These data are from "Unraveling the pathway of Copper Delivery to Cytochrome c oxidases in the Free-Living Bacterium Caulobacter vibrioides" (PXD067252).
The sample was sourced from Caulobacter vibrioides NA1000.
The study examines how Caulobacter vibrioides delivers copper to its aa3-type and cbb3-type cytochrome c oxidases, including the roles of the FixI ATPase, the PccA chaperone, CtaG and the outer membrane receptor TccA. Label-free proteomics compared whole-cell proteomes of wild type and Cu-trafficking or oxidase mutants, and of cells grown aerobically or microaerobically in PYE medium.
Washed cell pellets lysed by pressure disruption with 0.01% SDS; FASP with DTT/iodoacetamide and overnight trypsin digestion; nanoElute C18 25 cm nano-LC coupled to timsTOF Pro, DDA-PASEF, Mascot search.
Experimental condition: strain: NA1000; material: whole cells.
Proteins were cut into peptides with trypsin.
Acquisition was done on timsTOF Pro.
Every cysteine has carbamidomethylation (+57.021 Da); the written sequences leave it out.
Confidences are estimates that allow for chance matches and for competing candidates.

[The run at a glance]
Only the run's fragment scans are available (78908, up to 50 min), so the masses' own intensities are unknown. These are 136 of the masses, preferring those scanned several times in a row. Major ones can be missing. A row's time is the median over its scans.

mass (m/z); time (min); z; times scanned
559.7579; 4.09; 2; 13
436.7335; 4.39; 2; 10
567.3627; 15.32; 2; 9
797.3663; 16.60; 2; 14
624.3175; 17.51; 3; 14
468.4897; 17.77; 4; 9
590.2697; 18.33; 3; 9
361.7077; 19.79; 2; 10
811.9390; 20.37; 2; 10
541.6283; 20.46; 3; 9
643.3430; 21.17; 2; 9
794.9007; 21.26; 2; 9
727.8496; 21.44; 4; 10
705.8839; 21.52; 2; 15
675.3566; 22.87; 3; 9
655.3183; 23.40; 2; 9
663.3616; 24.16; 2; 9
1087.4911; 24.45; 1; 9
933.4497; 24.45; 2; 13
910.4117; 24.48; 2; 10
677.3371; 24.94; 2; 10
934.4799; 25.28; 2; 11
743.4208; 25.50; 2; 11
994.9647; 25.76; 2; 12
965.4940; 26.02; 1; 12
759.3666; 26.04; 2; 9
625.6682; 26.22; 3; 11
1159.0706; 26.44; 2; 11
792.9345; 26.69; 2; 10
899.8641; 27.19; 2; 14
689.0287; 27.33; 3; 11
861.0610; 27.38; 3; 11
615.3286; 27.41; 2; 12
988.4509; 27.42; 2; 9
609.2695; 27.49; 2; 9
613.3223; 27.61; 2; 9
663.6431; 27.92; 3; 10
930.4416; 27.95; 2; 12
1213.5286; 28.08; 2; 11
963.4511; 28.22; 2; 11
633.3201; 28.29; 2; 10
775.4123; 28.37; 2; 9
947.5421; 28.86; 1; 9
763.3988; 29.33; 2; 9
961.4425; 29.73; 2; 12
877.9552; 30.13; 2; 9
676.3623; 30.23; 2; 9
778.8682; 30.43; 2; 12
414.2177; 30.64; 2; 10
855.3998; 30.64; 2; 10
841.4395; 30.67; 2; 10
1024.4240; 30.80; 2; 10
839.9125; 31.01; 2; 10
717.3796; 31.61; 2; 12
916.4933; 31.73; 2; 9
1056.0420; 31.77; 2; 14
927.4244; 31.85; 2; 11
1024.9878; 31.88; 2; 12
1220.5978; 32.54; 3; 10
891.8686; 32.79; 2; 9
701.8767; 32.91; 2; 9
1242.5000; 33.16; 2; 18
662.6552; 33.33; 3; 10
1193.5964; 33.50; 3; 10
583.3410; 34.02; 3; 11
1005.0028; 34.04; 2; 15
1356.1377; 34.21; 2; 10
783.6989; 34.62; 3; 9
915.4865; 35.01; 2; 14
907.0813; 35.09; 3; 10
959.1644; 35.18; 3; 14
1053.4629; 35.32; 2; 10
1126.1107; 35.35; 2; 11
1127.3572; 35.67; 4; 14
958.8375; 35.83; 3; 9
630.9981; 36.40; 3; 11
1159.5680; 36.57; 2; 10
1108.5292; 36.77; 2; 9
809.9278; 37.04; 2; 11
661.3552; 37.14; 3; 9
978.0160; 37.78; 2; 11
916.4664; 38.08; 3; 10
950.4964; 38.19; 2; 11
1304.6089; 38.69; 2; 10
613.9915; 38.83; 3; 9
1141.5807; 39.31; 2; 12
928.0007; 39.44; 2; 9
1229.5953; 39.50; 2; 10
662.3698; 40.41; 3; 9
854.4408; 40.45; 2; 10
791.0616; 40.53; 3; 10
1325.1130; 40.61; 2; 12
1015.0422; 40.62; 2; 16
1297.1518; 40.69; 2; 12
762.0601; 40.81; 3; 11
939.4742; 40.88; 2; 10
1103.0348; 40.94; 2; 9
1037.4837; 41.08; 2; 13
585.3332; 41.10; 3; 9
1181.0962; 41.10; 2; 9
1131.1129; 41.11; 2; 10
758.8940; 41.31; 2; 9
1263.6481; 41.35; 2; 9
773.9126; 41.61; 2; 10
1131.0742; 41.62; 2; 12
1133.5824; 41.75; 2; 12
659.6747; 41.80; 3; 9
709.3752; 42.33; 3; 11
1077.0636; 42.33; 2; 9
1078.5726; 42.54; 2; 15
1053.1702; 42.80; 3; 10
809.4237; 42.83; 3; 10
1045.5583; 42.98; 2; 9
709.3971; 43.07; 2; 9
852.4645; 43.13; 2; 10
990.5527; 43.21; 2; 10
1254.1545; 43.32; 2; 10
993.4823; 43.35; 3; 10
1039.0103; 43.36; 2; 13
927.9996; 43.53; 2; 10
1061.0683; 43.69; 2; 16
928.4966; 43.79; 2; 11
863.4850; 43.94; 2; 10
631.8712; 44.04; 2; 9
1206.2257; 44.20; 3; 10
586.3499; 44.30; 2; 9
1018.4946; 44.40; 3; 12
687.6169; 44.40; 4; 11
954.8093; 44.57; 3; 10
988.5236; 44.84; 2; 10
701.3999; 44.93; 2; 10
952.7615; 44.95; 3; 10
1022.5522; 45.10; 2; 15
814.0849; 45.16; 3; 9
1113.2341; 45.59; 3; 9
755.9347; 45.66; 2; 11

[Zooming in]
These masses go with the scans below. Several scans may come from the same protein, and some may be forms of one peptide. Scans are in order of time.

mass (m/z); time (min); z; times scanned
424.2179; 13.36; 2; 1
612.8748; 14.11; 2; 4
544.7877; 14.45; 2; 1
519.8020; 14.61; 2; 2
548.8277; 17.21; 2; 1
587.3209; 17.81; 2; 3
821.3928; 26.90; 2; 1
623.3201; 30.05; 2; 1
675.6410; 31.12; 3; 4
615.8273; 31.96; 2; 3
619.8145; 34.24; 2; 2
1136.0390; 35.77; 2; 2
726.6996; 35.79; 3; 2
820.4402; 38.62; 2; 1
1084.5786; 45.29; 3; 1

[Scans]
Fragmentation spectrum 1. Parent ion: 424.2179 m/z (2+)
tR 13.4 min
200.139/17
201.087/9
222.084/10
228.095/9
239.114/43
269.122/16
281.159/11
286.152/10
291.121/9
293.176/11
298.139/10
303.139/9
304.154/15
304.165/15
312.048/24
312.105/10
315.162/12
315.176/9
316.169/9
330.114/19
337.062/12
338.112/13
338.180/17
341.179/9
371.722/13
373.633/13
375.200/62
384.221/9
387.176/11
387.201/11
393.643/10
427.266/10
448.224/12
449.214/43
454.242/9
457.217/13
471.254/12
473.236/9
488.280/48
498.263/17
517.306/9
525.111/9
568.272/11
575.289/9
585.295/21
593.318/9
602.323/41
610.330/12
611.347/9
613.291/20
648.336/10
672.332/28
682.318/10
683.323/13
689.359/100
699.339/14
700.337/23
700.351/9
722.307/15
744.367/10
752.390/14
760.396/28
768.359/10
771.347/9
Fragment assignments: 304.165 is y(2) +ER, 375.200 is y(3) +A, 488.280 is y(4) +L, 602.323 is y(5) +N, 689.359 is y(6) +S, 760.396 is y(7) +A, 473.236 is b(5), 286.152 is y(2)-H2O, 471.254 is y(4)-NH3, 585.295 is y(5)-NH3, 672.332 is y(6)-NH3, 228.095 is b(3)-H2O
Sequence: SASNLAER (99%)
Protein: ABC transporter, ATP-binding protein cydD (cydD, A0A0H3C5L2)

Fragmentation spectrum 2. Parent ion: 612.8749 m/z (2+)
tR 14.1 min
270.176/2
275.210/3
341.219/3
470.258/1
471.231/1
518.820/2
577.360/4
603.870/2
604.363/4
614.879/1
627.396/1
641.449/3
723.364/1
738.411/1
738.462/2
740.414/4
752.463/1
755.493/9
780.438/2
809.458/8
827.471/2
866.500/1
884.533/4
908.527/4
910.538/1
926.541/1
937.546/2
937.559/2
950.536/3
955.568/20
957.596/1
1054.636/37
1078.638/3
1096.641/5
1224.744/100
Fragment assignments: 275.210 is y(2) +KK, 641.449 is y(5) +RPL, 755.493 is y(6) +N, 884.533 is y(7) +E, 955.568 is y(8) +A, 1054.636 is y(9) +V, 577.360 is y(10)^2 +V, 270.176 is b(3) +AVV, 341.219 is b(4) +A, 470.258 is b(5) +E, 740.414 is b(7) +NR, 950.536 is b(9) +PL, 1078.638 is b(10) +K, 738.462 is y(6)-NH3, 937.559 is y(8)-H2O, 518.820 is y(9)-H2O^2, 603.870 is precursor-H2O^2, 604.363 is precursor-NH3^2, 1224.744 is precursor, 471.231 is internal AENR
Sequence: AVVAENRPLKK (99%)
Protein: Multifunctional fatty acid oxidation complex subunit alpha FadJ (fadJ, A0A0H3CEI3)

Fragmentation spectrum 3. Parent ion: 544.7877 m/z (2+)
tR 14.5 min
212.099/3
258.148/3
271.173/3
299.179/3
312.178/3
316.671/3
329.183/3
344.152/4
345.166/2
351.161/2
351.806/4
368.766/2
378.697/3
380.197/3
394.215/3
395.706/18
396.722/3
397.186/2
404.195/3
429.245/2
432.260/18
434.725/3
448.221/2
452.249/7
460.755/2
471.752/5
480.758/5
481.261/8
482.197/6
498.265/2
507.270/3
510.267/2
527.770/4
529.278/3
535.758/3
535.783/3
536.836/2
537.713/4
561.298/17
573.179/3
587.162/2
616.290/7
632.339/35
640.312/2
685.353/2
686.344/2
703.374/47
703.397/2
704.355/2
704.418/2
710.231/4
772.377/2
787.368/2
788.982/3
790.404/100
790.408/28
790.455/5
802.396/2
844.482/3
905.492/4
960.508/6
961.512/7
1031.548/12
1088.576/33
Fragment assignments: 432.260 is y(3) +KER, 561.298 is y(4) +E, 632.339 is y(5) +A, 316.671 is y(5)^2, 703.374 is y(6) +A, 790.404 is y(7) +S, 395.706 is y(7)^2, 452.249 is y(8)^2 +L, 960.508 is y(9) +G, 480.758 is y(9)^2, 1031.548 is y(10) +A, 686.344 is y(6)-NH3, 471.752 is y(9)-H2O^2, 507.270 is y(10)-H2O^2, 510.267 is b(7)-H2O, 535.783 is precursor-H2O^2, 329.183 is internal AEK, 961.512 is y(9) iso1
Sequence: GAGLSAAEKER (99%)
Protein: Curli production assembly/transport component csgg (CCNA_02207, A0A0H3CBG3)

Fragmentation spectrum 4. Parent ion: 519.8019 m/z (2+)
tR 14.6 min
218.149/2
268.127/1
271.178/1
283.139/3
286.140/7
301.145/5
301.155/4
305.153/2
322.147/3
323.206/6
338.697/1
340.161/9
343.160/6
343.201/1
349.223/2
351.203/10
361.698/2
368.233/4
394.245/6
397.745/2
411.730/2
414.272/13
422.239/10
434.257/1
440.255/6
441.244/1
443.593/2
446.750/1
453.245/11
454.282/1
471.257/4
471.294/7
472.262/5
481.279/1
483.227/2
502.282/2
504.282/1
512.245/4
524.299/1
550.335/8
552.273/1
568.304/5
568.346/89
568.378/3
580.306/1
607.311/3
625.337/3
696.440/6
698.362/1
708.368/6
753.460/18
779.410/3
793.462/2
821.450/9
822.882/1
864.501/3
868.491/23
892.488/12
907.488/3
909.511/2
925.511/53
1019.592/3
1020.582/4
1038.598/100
Fragment assignments: 218.149 is y(2) +AK, 414.272 is y(4) +PV, 471.294 is y(5) +G, 568.346 is y(6) +P, 696.440 is y(7) +K, 753.460 is y(8) +G, 868.491 is y(9) +D, 925.511 is y(10) +G, 286.140 is b(3) +LGD, 343.160 is b(4) +G, 471.257 is b(5) +K, 568.304 is b(6) +P, 625.337 is b(7) +G, 361.698 is b(8)^2 +P, 821.450 is b(9) +V, 892.488 is b(10) +A, 446.750 is b(10)^2, 907.488 is y(10)-H2O, 268.127 is b(3)-H2O, 453.245 is b(5)-H2O, 793.462 is a(9), 1038.598 is precursor, 351.203 is internal PGPV, 422.239 is internal PGPVA
Sequence: LGDGKPGPVAK (99%)
Protein: Probable branched-chain-amino-acid aminotransferase (CCNA_01818, A0A0H3CAD9)

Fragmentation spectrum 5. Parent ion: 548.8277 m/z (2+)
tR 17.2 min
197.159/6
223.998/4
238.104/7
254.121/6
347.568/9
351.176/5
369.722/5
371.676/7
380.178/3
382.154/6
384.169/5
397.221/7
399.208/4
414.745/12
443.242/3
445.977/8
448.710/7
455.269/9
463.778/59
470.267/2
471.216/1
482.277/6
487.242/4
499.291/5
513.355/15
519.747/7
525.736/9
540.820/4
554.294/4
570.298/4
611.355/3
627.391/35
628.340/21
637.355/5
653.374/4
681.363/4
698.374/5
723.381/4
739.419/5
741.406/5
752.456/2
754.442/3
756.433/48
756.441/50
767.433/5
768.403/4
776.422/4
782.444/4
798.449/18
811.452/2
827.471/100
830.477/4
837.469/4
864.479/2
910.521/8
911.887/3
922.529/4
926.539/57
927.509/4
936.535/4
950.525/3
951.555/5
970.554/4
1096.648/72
Against scan 2, the neutral mass is about 128.09 Da lighter. Shared peaks include that scan's b(5) and b(9). Moved by the same mass: that scan's y(5) to 513.355 (y(4) here), y(6) to 627.391 (y(5) here), y(7) to 756.433 (y(6) here), y(8) to 827.471 (y(7) here), y(9) to 926.539 (y(8) here).
Fragment assignments: 513.355 is y(4), 627.391 is y(5) +N, 756.433 is y(6) +E, 827.471 is y(7) +A, 926.539 is y(8) +V, 463.778 is y(8)^2, 470.267 is b(5), 837.469 is b(8) +NRP, 950.525 is b(9) +L, 739.419 is y(6)-NH3, 369.722 is y(6)-H2O^2, 455.269 is y(8)-NH3^2, 723.381 is b(7)-NH3, 1096.648 is precursor
Sequence: AVVAENRPLK (99%)
Protein: Multifunctional fatty acid oxidation complex subunit alpha FadJ (fadJ, A0A0H3CEI3)

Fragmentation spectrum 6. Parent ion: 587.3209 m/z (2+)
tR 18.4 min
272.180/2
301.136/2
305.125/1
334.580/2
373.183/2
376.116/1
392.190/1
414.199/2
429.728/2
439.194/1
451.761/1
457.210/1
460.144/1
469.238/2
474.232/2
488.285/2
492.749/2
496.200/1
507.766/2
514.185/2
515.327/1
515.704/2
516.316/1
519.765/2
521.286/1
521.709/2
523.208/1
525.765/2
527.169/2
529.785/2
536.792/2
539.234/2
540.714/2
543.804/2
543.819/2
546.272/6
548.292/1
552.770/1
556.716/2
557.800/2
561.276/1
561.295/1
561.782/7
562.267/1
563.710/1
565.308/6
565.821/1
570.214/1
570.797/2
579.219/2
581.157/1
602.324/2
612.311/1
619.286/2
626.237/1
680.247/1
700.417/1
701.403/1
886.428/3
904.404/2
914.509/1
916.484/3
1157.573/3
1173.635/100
Fragment assignments: 515.327 is y(4), 700.417 is y(6) +NA, 916.484 is y(8) +DT, 536.792 is y(9)^2 +R, 373.183 is b(3) +TRD, 474.232 is b(4) +T, 886.428 is b(8), 457.210 is b(4)-NH3, 1173.635 is precursor
Sequence: TRDTNANILR (90%)
Protein: Probable branched-chain-amino-acid aminotransferase (CCNA_01818, A0A0H3CAD9)

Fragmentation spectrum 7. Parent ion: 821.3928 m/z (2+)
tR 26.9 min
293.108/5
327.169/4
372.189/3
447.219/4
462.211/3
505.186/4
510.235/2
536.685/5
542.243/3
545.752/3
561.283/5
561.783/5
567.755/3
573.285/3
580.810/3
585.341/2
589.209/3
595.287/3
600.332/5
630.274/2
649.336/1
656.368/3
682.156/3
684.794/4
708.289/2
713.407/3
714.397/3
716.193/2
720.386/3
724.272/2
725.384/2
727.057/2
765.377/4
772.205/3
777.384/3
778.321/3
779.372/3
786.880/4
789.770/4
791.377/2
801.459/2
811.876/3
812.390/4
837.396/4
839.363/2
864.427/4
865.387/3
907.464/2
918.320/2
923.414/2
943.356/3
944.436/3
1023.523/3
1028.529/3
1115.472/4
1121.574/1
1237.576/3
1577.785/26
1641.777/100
Fragment assignments: 649.336 is y(5), 777.384 is y(7) +GA, 864.427 is y(8) +S, 1121.574 is y(10) +KE, 561.283 is y(10)^2, 293.108 is b(2) +YE, 865.387 is b(7), 372.189 is y(3)-NH3, 656.368 is y(6)-CH4SO, 837.396 is a(7), 812.390 is precursor-H2O^2, 1641.777 is precursor, 561.783 is y(10)^2 iso1
Sequence: YEIDKESGALM[Oxidation]VDR (90%)
Protein: Inorganic pyrophosphatase (ppa, Q9AC20)

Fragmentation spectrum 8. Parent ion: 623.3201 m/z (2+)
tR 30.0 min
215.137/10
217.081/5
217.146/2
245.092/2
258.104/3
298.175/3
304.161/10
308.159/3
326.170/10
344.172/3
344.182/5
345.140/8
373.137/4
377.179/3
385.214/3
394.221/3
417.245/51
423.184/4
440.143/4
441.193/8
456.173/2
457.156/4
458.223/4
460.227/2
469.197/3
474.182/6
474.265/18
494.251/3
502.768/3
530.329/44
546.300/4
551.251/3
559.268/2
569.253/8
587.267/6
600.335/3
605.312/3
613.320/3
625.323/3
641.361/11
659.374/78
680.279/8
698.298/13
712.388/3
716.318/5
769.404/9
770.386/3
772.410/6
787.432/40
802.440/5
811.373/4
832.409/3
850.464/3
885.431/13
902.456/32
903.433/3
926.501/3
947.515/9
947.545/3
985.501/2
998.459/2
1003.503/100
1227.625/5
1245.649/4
Fragment assignments: 304.161 is y(2) +ER, 417.245 is y(3) +L, 530.329 is y(4) +I, 659.374 is y(5) +E, 787.432 is y(6) +Q, 394.221 is y(6)^2, 902.456 is y(7) +D, 1003.503 is y(8) +T, 344.182 is b(3) +EIT, 587.267 is b(5) +DQ, 716.318 is b(6) +E, 641.361 is y(5)-H2O, 385.214 is y(6)-H2O^2, 885.431 is y(7)-NH3, 985.501 is y(8)-H2O, 326.170 is b(3)-H2O, 441.193 is b(4)-H2O, 569.253 is b(5)-H2O, 698.298 is b(6)-H2O, 811.373 is b(7)-H2O, 215.137 is a(2), 559.268 is a(5), 217.081 is internal TD, 345.140 is internal TDQ, 373.137 is internal DQE, 458.223 is internal ITDQ, 474.182 is internal TDQE
Sequence: EITDQEILER (99%)
Protein: Multifunctional fatty acid oxidation complex subunit alpha FadJ (fadJ, A0A0H3CEI3)

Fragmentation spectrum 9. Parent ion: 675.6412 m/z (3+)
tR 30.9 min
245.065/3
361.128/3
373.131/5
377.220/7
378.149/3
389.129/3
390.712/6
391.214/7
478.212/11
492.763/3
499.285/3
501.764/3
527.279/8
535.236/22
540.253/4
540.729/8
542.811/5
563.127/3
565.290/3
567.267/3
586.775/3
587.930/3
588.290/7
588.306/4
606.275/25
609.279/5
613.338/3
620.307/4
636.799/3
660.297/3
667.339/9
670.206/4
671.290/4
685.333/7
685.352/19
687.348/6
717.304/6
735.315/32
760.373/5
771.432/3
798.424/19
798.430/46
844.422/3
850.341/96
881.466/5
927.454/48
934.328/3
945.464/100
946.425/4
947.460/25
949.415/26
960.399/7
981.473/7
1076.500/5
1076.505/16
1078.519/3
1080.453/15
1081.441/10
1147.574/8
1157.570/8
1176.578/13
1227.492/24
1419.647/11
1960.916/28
Fragment assignments: 478.212 is y(4), 535.236 is y(5) +G, 606.275 is y(6) +A, 735.315 is y(7) +E, 850.341 is y(8) +D, 949.415 is y(9) +V, 1080.453 is y(10) +M, 540.729 is y(10)^2, 1227.492 is y(11) +M[Oxidation], 527.279 is b(4), 685.352 is b(6) +GT, 798.430 is b(7) +L, 945.464 is b(8) +M[Oxidation], 1076.505 is b(9) +M, 588.290 is b(10)^2 +V, 1419.647 is b(12) +DE, 717.304 is y(7)-H2O, 567.267 is b(5)-NH3, 667.339 is b(6)-H2O, 390.712 is b(7)-H2O^2, 881.466 is b(8)-CH4SO, 927.454 is b(8)-H2O, 1157.570 is b(10)-H2O, 636.799 is b(11)-H2O^2, 499.285 is a(4), 378.149 is internal M[Oxidation]MV, 389.129 is internal GSDE
Sequence: CRPIGTLM[Oxidation]MVDEAGSDEK (99%)
Protein: Inorganic pyrophosphatase (ppa, Q9AC20)

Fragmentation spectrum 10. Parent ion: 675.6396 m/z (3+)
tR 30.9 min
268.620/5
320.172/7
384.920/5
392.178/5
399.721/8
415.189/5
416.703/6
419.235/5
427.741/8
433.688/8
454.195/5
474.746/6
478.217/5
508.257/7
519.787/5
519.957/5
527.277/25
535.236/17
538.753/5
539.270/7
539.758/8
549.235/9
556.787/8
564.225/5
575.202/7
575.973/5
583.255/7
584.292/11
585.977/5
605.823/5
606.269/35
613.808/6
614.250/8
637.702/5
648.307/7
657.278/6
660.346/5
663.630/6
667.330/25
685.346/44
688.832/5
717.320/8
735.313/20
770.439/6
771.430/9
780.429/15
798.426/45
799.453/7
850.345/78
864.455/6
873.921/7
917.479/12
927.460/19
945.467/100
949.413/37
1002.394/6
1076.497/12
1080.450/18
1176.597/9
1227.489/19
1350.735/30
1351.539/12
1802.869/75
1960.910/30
The same precursor as scan 9 and at about the same time. Shared peaks include scan 9's y(4), y(5), y(6), y(7), y(8), y(9), y(10) and y(11).
Fragment assignments: 478.217 is y(4), 535.236 is y(5) +G, 606.269 is y(6) +A, 735.313 is y(7) +E, 850.345 is y(8) +D, 949.413 is y(9) +V, 1080.450 is y(10) +M, 1227.489 is y(11) +M[Oxidation], 614.250 is y(11)^2, 527.277 is b(4), 584.292 is b(5) +G, 685.346 is b(6) +T, 798.426 is b(7) +L, 399.721 is b(7)^2, 945.467 is b(8) +M[Oxidation], 1076.497 is b(9) +M, 538.753 is b(9)^2, 667.330 is b(6)-H2O, 780.429 is b(7)-H2O, 927.460 is b(8)-H2O, 770.439 is a(7)
Sequence: CRPIGTLM[Oxidation]MVDEAGSDEK (99%)
Protein: Inorganic pyrophosphatase (ppa, Q9AC20)

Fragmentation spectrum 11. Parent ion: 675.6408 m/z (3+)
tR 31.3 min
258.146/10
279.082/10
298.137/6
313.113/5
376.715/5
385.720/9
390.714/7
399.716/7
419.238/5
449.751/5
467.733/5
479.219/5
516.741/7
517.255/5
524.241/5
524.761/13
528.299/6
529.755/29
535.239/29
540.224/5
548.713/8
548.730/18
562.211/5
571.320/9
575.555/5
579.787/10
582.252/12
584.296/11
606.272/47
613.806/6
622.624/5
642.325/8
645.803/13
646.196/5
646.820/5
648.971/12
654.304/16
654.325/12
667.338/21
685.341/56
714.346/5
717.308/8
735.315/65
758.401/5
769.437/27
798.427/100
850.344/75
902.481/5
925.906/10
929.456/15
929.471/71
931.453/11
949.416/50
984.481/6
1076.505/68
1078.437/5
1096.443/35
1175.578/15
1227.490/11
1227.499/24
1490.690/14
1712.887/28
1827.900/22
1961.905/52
Same precursor as scan 9 and at about the same time. A modification may sit on another residue here, which would move the fragments between the two sites. Recurring here: that scan's b(7), b(9), y(5), y(6), y(7), y(8), y(9) and y(11).
Fragment assignments: 535.239 is y(5), 606.272 is y(6) +A, 735.315 is y(7) +E, 850.344 is y(8) +D, 949.416 is y(9) +V, 1096.443 is y(10) +M[Oxidation], 548.730 is y(10)^2, 1227.490 is y(11) +M, 584.296 is b(5), 685.341 is b(6) +T, 798.427 is b(7) +L, 399.716 is b(7)^2, 929.471 is b(8) +M, 1076.505 is b(9) +M[Oxidation], 1175.578 is b(10) +V, 645.803 is b(11)^2 +D, 1490.690 is b(13) +EA, 258.146 is y(2)-H2O, 717.308 is y(7)-H2O, 1078.437 is y(10)-H2O, 540.224 is y(10)-NH3^2, 667.338 is b(6)-H2O, 390.714 is b(7)-H2O^2, 529.755 is b(9)-H2O^2, 579.787 is b(10)-NH3^2, 654.304 is precursor-CH4SO^3, 279.082 is internal MM[Oxidation]
Sequence: CRPIGTLMM[Oxidation]VDEAGSDEK (99%)
Protein: Inorganic pyrophosphatase (ppa, Q9AC20)

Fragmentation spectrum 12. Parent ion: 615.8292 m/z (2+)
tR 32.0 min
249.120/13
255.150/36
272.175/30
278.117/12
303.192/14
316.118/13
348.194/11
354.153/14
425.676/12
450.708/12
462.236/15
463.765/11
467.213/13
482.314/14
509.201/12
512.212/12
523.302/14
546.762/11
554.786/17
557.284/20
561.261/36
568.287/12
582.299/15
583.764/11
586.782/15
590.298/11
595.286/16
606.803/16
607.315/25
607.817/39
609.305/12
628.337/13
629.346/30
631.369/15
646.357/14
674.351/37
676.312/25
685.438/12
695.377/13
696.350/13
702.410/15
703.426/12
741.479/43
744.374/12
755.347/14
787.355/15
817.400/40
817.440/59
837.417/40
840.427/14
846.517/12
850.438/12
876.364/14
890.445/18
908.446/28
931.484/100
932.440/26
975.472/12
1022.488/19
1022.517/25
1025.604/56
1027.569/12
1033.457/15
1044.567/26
Fragment assignments: no assignments
Sequence: unassigned

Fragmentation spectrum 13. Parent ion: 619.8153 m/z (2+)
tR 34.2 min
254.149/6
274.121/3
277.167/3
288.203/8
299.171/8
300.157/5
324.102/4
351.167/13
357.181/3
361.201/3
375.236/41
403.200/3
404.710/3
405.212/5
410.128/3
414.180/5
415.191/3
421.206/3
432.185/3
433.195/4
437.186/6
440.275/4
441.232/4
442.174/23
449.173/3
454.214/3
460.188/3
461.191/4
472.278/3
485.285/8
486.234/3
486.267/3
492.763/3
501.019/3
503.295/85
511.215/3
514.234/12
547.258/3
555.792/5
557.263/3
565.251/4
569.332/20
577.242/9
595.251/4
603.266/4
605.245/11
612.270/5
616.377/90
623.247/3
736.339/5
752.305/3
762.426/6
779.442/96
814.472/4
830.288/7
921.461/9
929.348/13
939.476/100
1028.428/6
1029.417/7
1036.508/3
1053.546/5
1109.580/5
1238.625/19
Fragment assignments: 375.236 is y(3) +VTR, 503.295 is y(4) +Q, 616.377 is y(5) +L, 779.442 is y(6) +Y, 939.476 is y(7) +C, 1109.580 is y(9) +GL, 300.157 is b(3) +EGL, 460.188 is b(4) +C, 623.247 is b(5) +Y, 736.339 is b(6) +L, 485.285 is y(4)-H2O, 486.267 is y(4)-NH3, 762.426 is y(6)-NH3, 921.461 is y(7)-H2O, 442.174 is b(4)-H2O, 605.245 is b(5)-H2O, 595.251 is a(5), 1238.625 is precursor, 274.121 is internal LC, 324.102 is internal CY, 405.212 is internal YLQ, 437.186 is internal LCY
Sequence: EGLCYLQVTR (99%)
Protein: Probable branched-chain-amino-acid aminotransferase (CCNA_01818, A0A0H3CAD9)

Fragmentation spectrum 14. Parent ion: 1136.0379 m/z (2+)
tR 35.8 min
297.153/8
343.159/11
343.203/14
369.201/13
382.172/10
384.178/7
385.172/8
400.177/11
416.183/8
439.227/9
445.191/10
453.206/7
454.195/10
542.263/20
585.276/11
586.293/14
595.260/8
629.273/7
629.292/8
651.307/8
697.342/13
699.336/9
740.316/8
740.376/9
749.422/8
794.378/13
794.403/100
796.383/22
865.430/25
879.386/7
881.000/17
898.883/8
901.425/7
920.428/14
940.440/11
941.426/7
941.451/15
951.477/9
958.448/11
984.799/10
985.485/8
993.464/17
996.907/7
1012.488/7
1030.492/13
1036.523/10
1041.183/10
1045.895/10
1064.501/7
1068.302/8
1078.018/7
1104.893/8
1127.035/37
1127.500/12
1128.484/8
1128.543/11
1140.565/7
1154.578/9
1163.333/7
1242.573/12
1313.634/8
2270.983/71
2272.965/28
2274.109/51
Fragment assignments: 343.203 is y(3) +PAR, 697.342 is y(6) +PPC, 794.403 is y(7) +P, 865.430 is y(8) +A, 1242.573 is y(11) +TFE, 1313.634 is y(12) +A, 400.177 is b(4), 542.263 is b(6) +AA, 629.292 is b(7) +S, 958.448 is b(10) +ESL, 382.172 is b(4)-H2O, 453.206 is b(5)-H2O, 454.195 is b(5)-NH3, 740.316 is b(8)-H2O, 940.440 is b(10)-H2O, 941.426 is b(10)-NH3, 1127.035 is precursor-H2O^2, 343.159 is internal AAEA
Sequence: QAAEAASESLATFEAPPPCPAR (90%)
Protein: ABC transporter, ATP-binding protein cydD (cydD, A0A0H3C5L2)

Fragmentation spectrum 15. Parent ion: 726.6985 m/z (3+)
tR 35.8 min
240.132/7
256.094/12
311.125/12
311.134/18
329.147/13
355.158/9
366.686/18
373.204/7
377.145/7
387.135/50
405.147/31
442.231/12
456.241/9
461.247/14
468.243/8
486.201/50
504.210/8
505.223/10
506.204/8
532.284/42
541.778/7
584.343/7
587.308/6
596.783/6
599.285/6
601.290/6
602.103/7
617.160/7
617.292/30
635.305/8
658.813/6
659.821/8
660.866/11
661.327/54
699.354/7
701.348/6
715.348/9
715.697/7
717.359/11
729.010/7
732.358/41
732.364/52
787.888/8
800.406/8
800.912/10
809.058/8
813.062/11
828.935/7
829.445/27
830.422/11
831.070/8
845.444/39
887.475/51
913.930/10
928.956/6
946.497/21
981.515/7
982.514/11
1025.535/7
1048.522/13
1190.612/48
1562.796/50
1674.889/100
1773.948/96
Fragment assignments: 461.247 is y(4), 532.284 is y(5) +A, 661.327 is y(6) +E, 732.364 is y(7) +A, 366.686 is y(7)^2, 845.444 is y(8) +I, 946.497 is y(9) +T, 1190.612 is y(11) +PF, 1674.889 is y(15), 1773.948 is y(16) +V, 887.475 is y(16)^2, 981.515 is y(18)^2 +GM, 405.147 is b(4), 504.210 is b(5) +V, 617.292 is b(6) +I, 715.348 is y(7)-NH3, 587.308 is y(11)-NH3^2, 828.935 is y(15)-H2O^2, 829.445 is y(15)-NH3^2, 256.094 is b(3)-H2O, 387.135 is b(4)-H2O, 486.201 is b(5)-H2O, 599.285 is b(6)-H2O, 658.813 is b(12)-NH3^2, 311.134 is internal EAQ-H2O, 329.147 is internal EAQ
Sequence: ESGMVINEKPFTIAEAQSAR (99%)
Protein: Probable branched-chain-amino-acid aminotransferase (CCNA_01818, A0A0H3CAD9)

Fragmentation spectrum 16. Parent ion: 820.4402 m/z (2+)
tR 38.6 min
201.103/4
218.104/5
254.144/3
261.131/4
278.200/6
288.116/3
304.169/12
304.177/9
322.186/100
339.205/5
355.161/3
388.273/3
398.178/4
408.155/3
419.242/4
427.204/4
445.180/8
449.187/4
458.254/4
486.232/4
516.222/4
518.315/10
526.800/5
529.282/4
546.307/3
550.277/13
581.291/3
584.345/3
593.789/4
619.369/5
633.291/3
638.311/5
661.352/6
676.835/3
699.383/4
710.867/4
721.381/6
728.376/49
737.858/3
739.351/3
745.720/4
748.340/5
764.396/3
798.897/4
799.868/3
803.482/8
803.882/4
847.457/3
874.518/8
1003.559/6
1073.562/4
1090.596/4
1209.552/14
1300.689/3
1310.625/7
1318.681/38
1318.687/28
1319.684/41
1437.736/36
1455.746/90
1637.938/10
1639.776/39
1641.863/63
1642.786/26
Fragment assignments: 518.315 is y(4), 619.369 is y(5) +T, 803.482 is y(7) +AL, 874.518 is y(8) +A, 1003.559 is y(9) +E, 1090.596 is y(10) +S, 1318.687 is y(12) +PM, 1455.746 is y(13) +H, 728.376 is y(13)^2, 322.186 is b(3) +IAH, 419.242 is b(4) +P, 550.277 is b(5) +M, 676.835 is b(13)^2, 1073.562 is y(10)-NH3, 1300.689 is y(12)-H2O, 1437.736 is y(13)-H2O, 304.177 is b(3)-H2O, 748.340 is b(7)-H2O, 1319.684 is y(12) iso1
Sequence: IAHPMSEAALTMVLR (99%)
Protein: Probable branched-chain-amino-acid aminotransferase (CCNA_01818, A0A0H3CAD9)

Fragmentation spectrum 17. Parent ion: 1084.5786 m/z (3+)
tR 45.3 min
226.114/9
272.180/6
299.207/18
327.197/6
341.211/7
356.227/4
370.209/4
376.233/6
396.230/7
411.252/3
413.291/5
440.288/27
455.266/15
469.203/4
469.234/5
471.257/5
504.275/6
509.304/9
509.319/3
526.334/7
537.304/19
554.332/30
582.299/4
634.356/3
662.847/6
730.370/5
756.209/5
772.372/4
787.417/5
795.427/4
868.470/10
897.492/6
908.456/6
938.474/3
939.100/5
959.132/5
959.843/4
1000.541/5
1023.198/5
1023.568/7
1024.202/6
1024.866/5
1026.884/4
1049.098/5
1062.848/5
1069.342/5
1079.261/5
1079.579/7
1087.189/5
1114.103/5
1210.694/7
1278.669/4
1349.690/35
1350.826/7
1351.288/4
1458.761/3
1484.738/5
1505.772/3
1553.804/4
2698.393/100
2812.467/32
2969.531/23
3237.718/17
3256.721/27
Fragment assignments: 504.275 is y(4), 795.427 is y(6) +KY, 730.370 is y(13)^2, 2698.393 is y(24), 1349.690 is y(24)^2, 2812.467 is y(25) +N, 440.288 is b(5), 554.332 is b(6) +N, 537.304 is b(6)-NH3, 634.356 is b(7)-NH3, 526.334 is a(6), 370.209 is internal VGVN, 469.203 is internal PQGGE
Sequence: IAVGVNPPYDLNAIIEIPQGGEPVKYEIDK (60%)
Protein: Inorganic pyrophosphatase (ppa, Q9AC20), if the peptide is right

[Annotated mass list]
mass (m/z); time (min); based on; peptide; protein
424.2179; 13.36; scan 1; SASNLAER; cydD
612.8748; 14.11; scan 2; AVVAENRPLKK; fadJ
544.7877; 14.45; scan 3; GAGLSAAEKER; Curli production assembly/transport component csgg (A0A0H3CBG3)
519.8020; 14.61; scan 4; LGDGKPGPVAK; Probable branched-chain-amino-acid aminotransferase (A0A0H3CAD9)
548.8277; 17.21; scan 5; AVVAENRPLK; fadJ
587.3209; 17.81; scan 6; TRDTNANILR; Probable branched-chain-amino-acid aminotransferase (A0A0H3CAD9)
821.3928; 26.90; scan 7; YEIDKESGALM[Oxidation]VDR; ppa
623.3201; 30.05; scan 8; EITDQEILER; fadJ
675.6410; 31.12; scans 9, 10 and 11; CRPIGTLMM[Oxidation]VDEAGSDEK; ppa
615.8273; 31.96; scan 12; unknown; -
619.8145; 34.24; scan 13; EGLCYLQVTR; Probable branched-chain-amino-acid aminotransferase (A0A0H3CAD9)
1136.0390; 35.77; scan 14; QAAEAASESLATFEAPPPCPAR; cydD
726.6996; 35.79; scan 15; ESGMVINEKPFTIAEAQSAR; Probable branched-chain-amino-acid aminotransferase (A0A0H3CAD9)
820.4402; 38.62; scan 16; IAHPMSEAALTMVLR; Probable branched-chain-amino-acid aminotransferase (A0A0H3CAD9)
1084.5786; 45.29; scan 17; IAVGVNPPYDLNAIIEIPQGGEPVKYEIDK (uncertain); ppa, if the peptide is right

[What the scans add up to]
- Scans 1 and 14: 2 peptides of ABC transporter, ATP-binding protein cydD (cydD, A0A0H3C5L2). These scans cover residues 230-237 and 313-334 of its 546 residues.
- Scans 2, 5 and 8: 3 peptides of Multifunctional fatty acid oxidation complex subunit alpha FadJ (fadJ, A0A0H3CEI3). These scans cover residues 196-206 and 600-609 of its 696 residues.
- Scans 4, 6, 13, 15 and 16: 5 peptides of Probable branched-chain-amino-acid aminotransferase (CCNA_01818, A0A0H3CAD9). These scans cover residues 62-76, 86-95, 199-208, 221-240 and 262-272 of its 287 residues.
- Scans 7, 9, 10 and 11: 2 peptides of Inorganic pyrophosphatase (ppa, Q9AC20). These scans cover residues 31-44 and 88-105 of its 177 residues. Scan 17 may belong here too.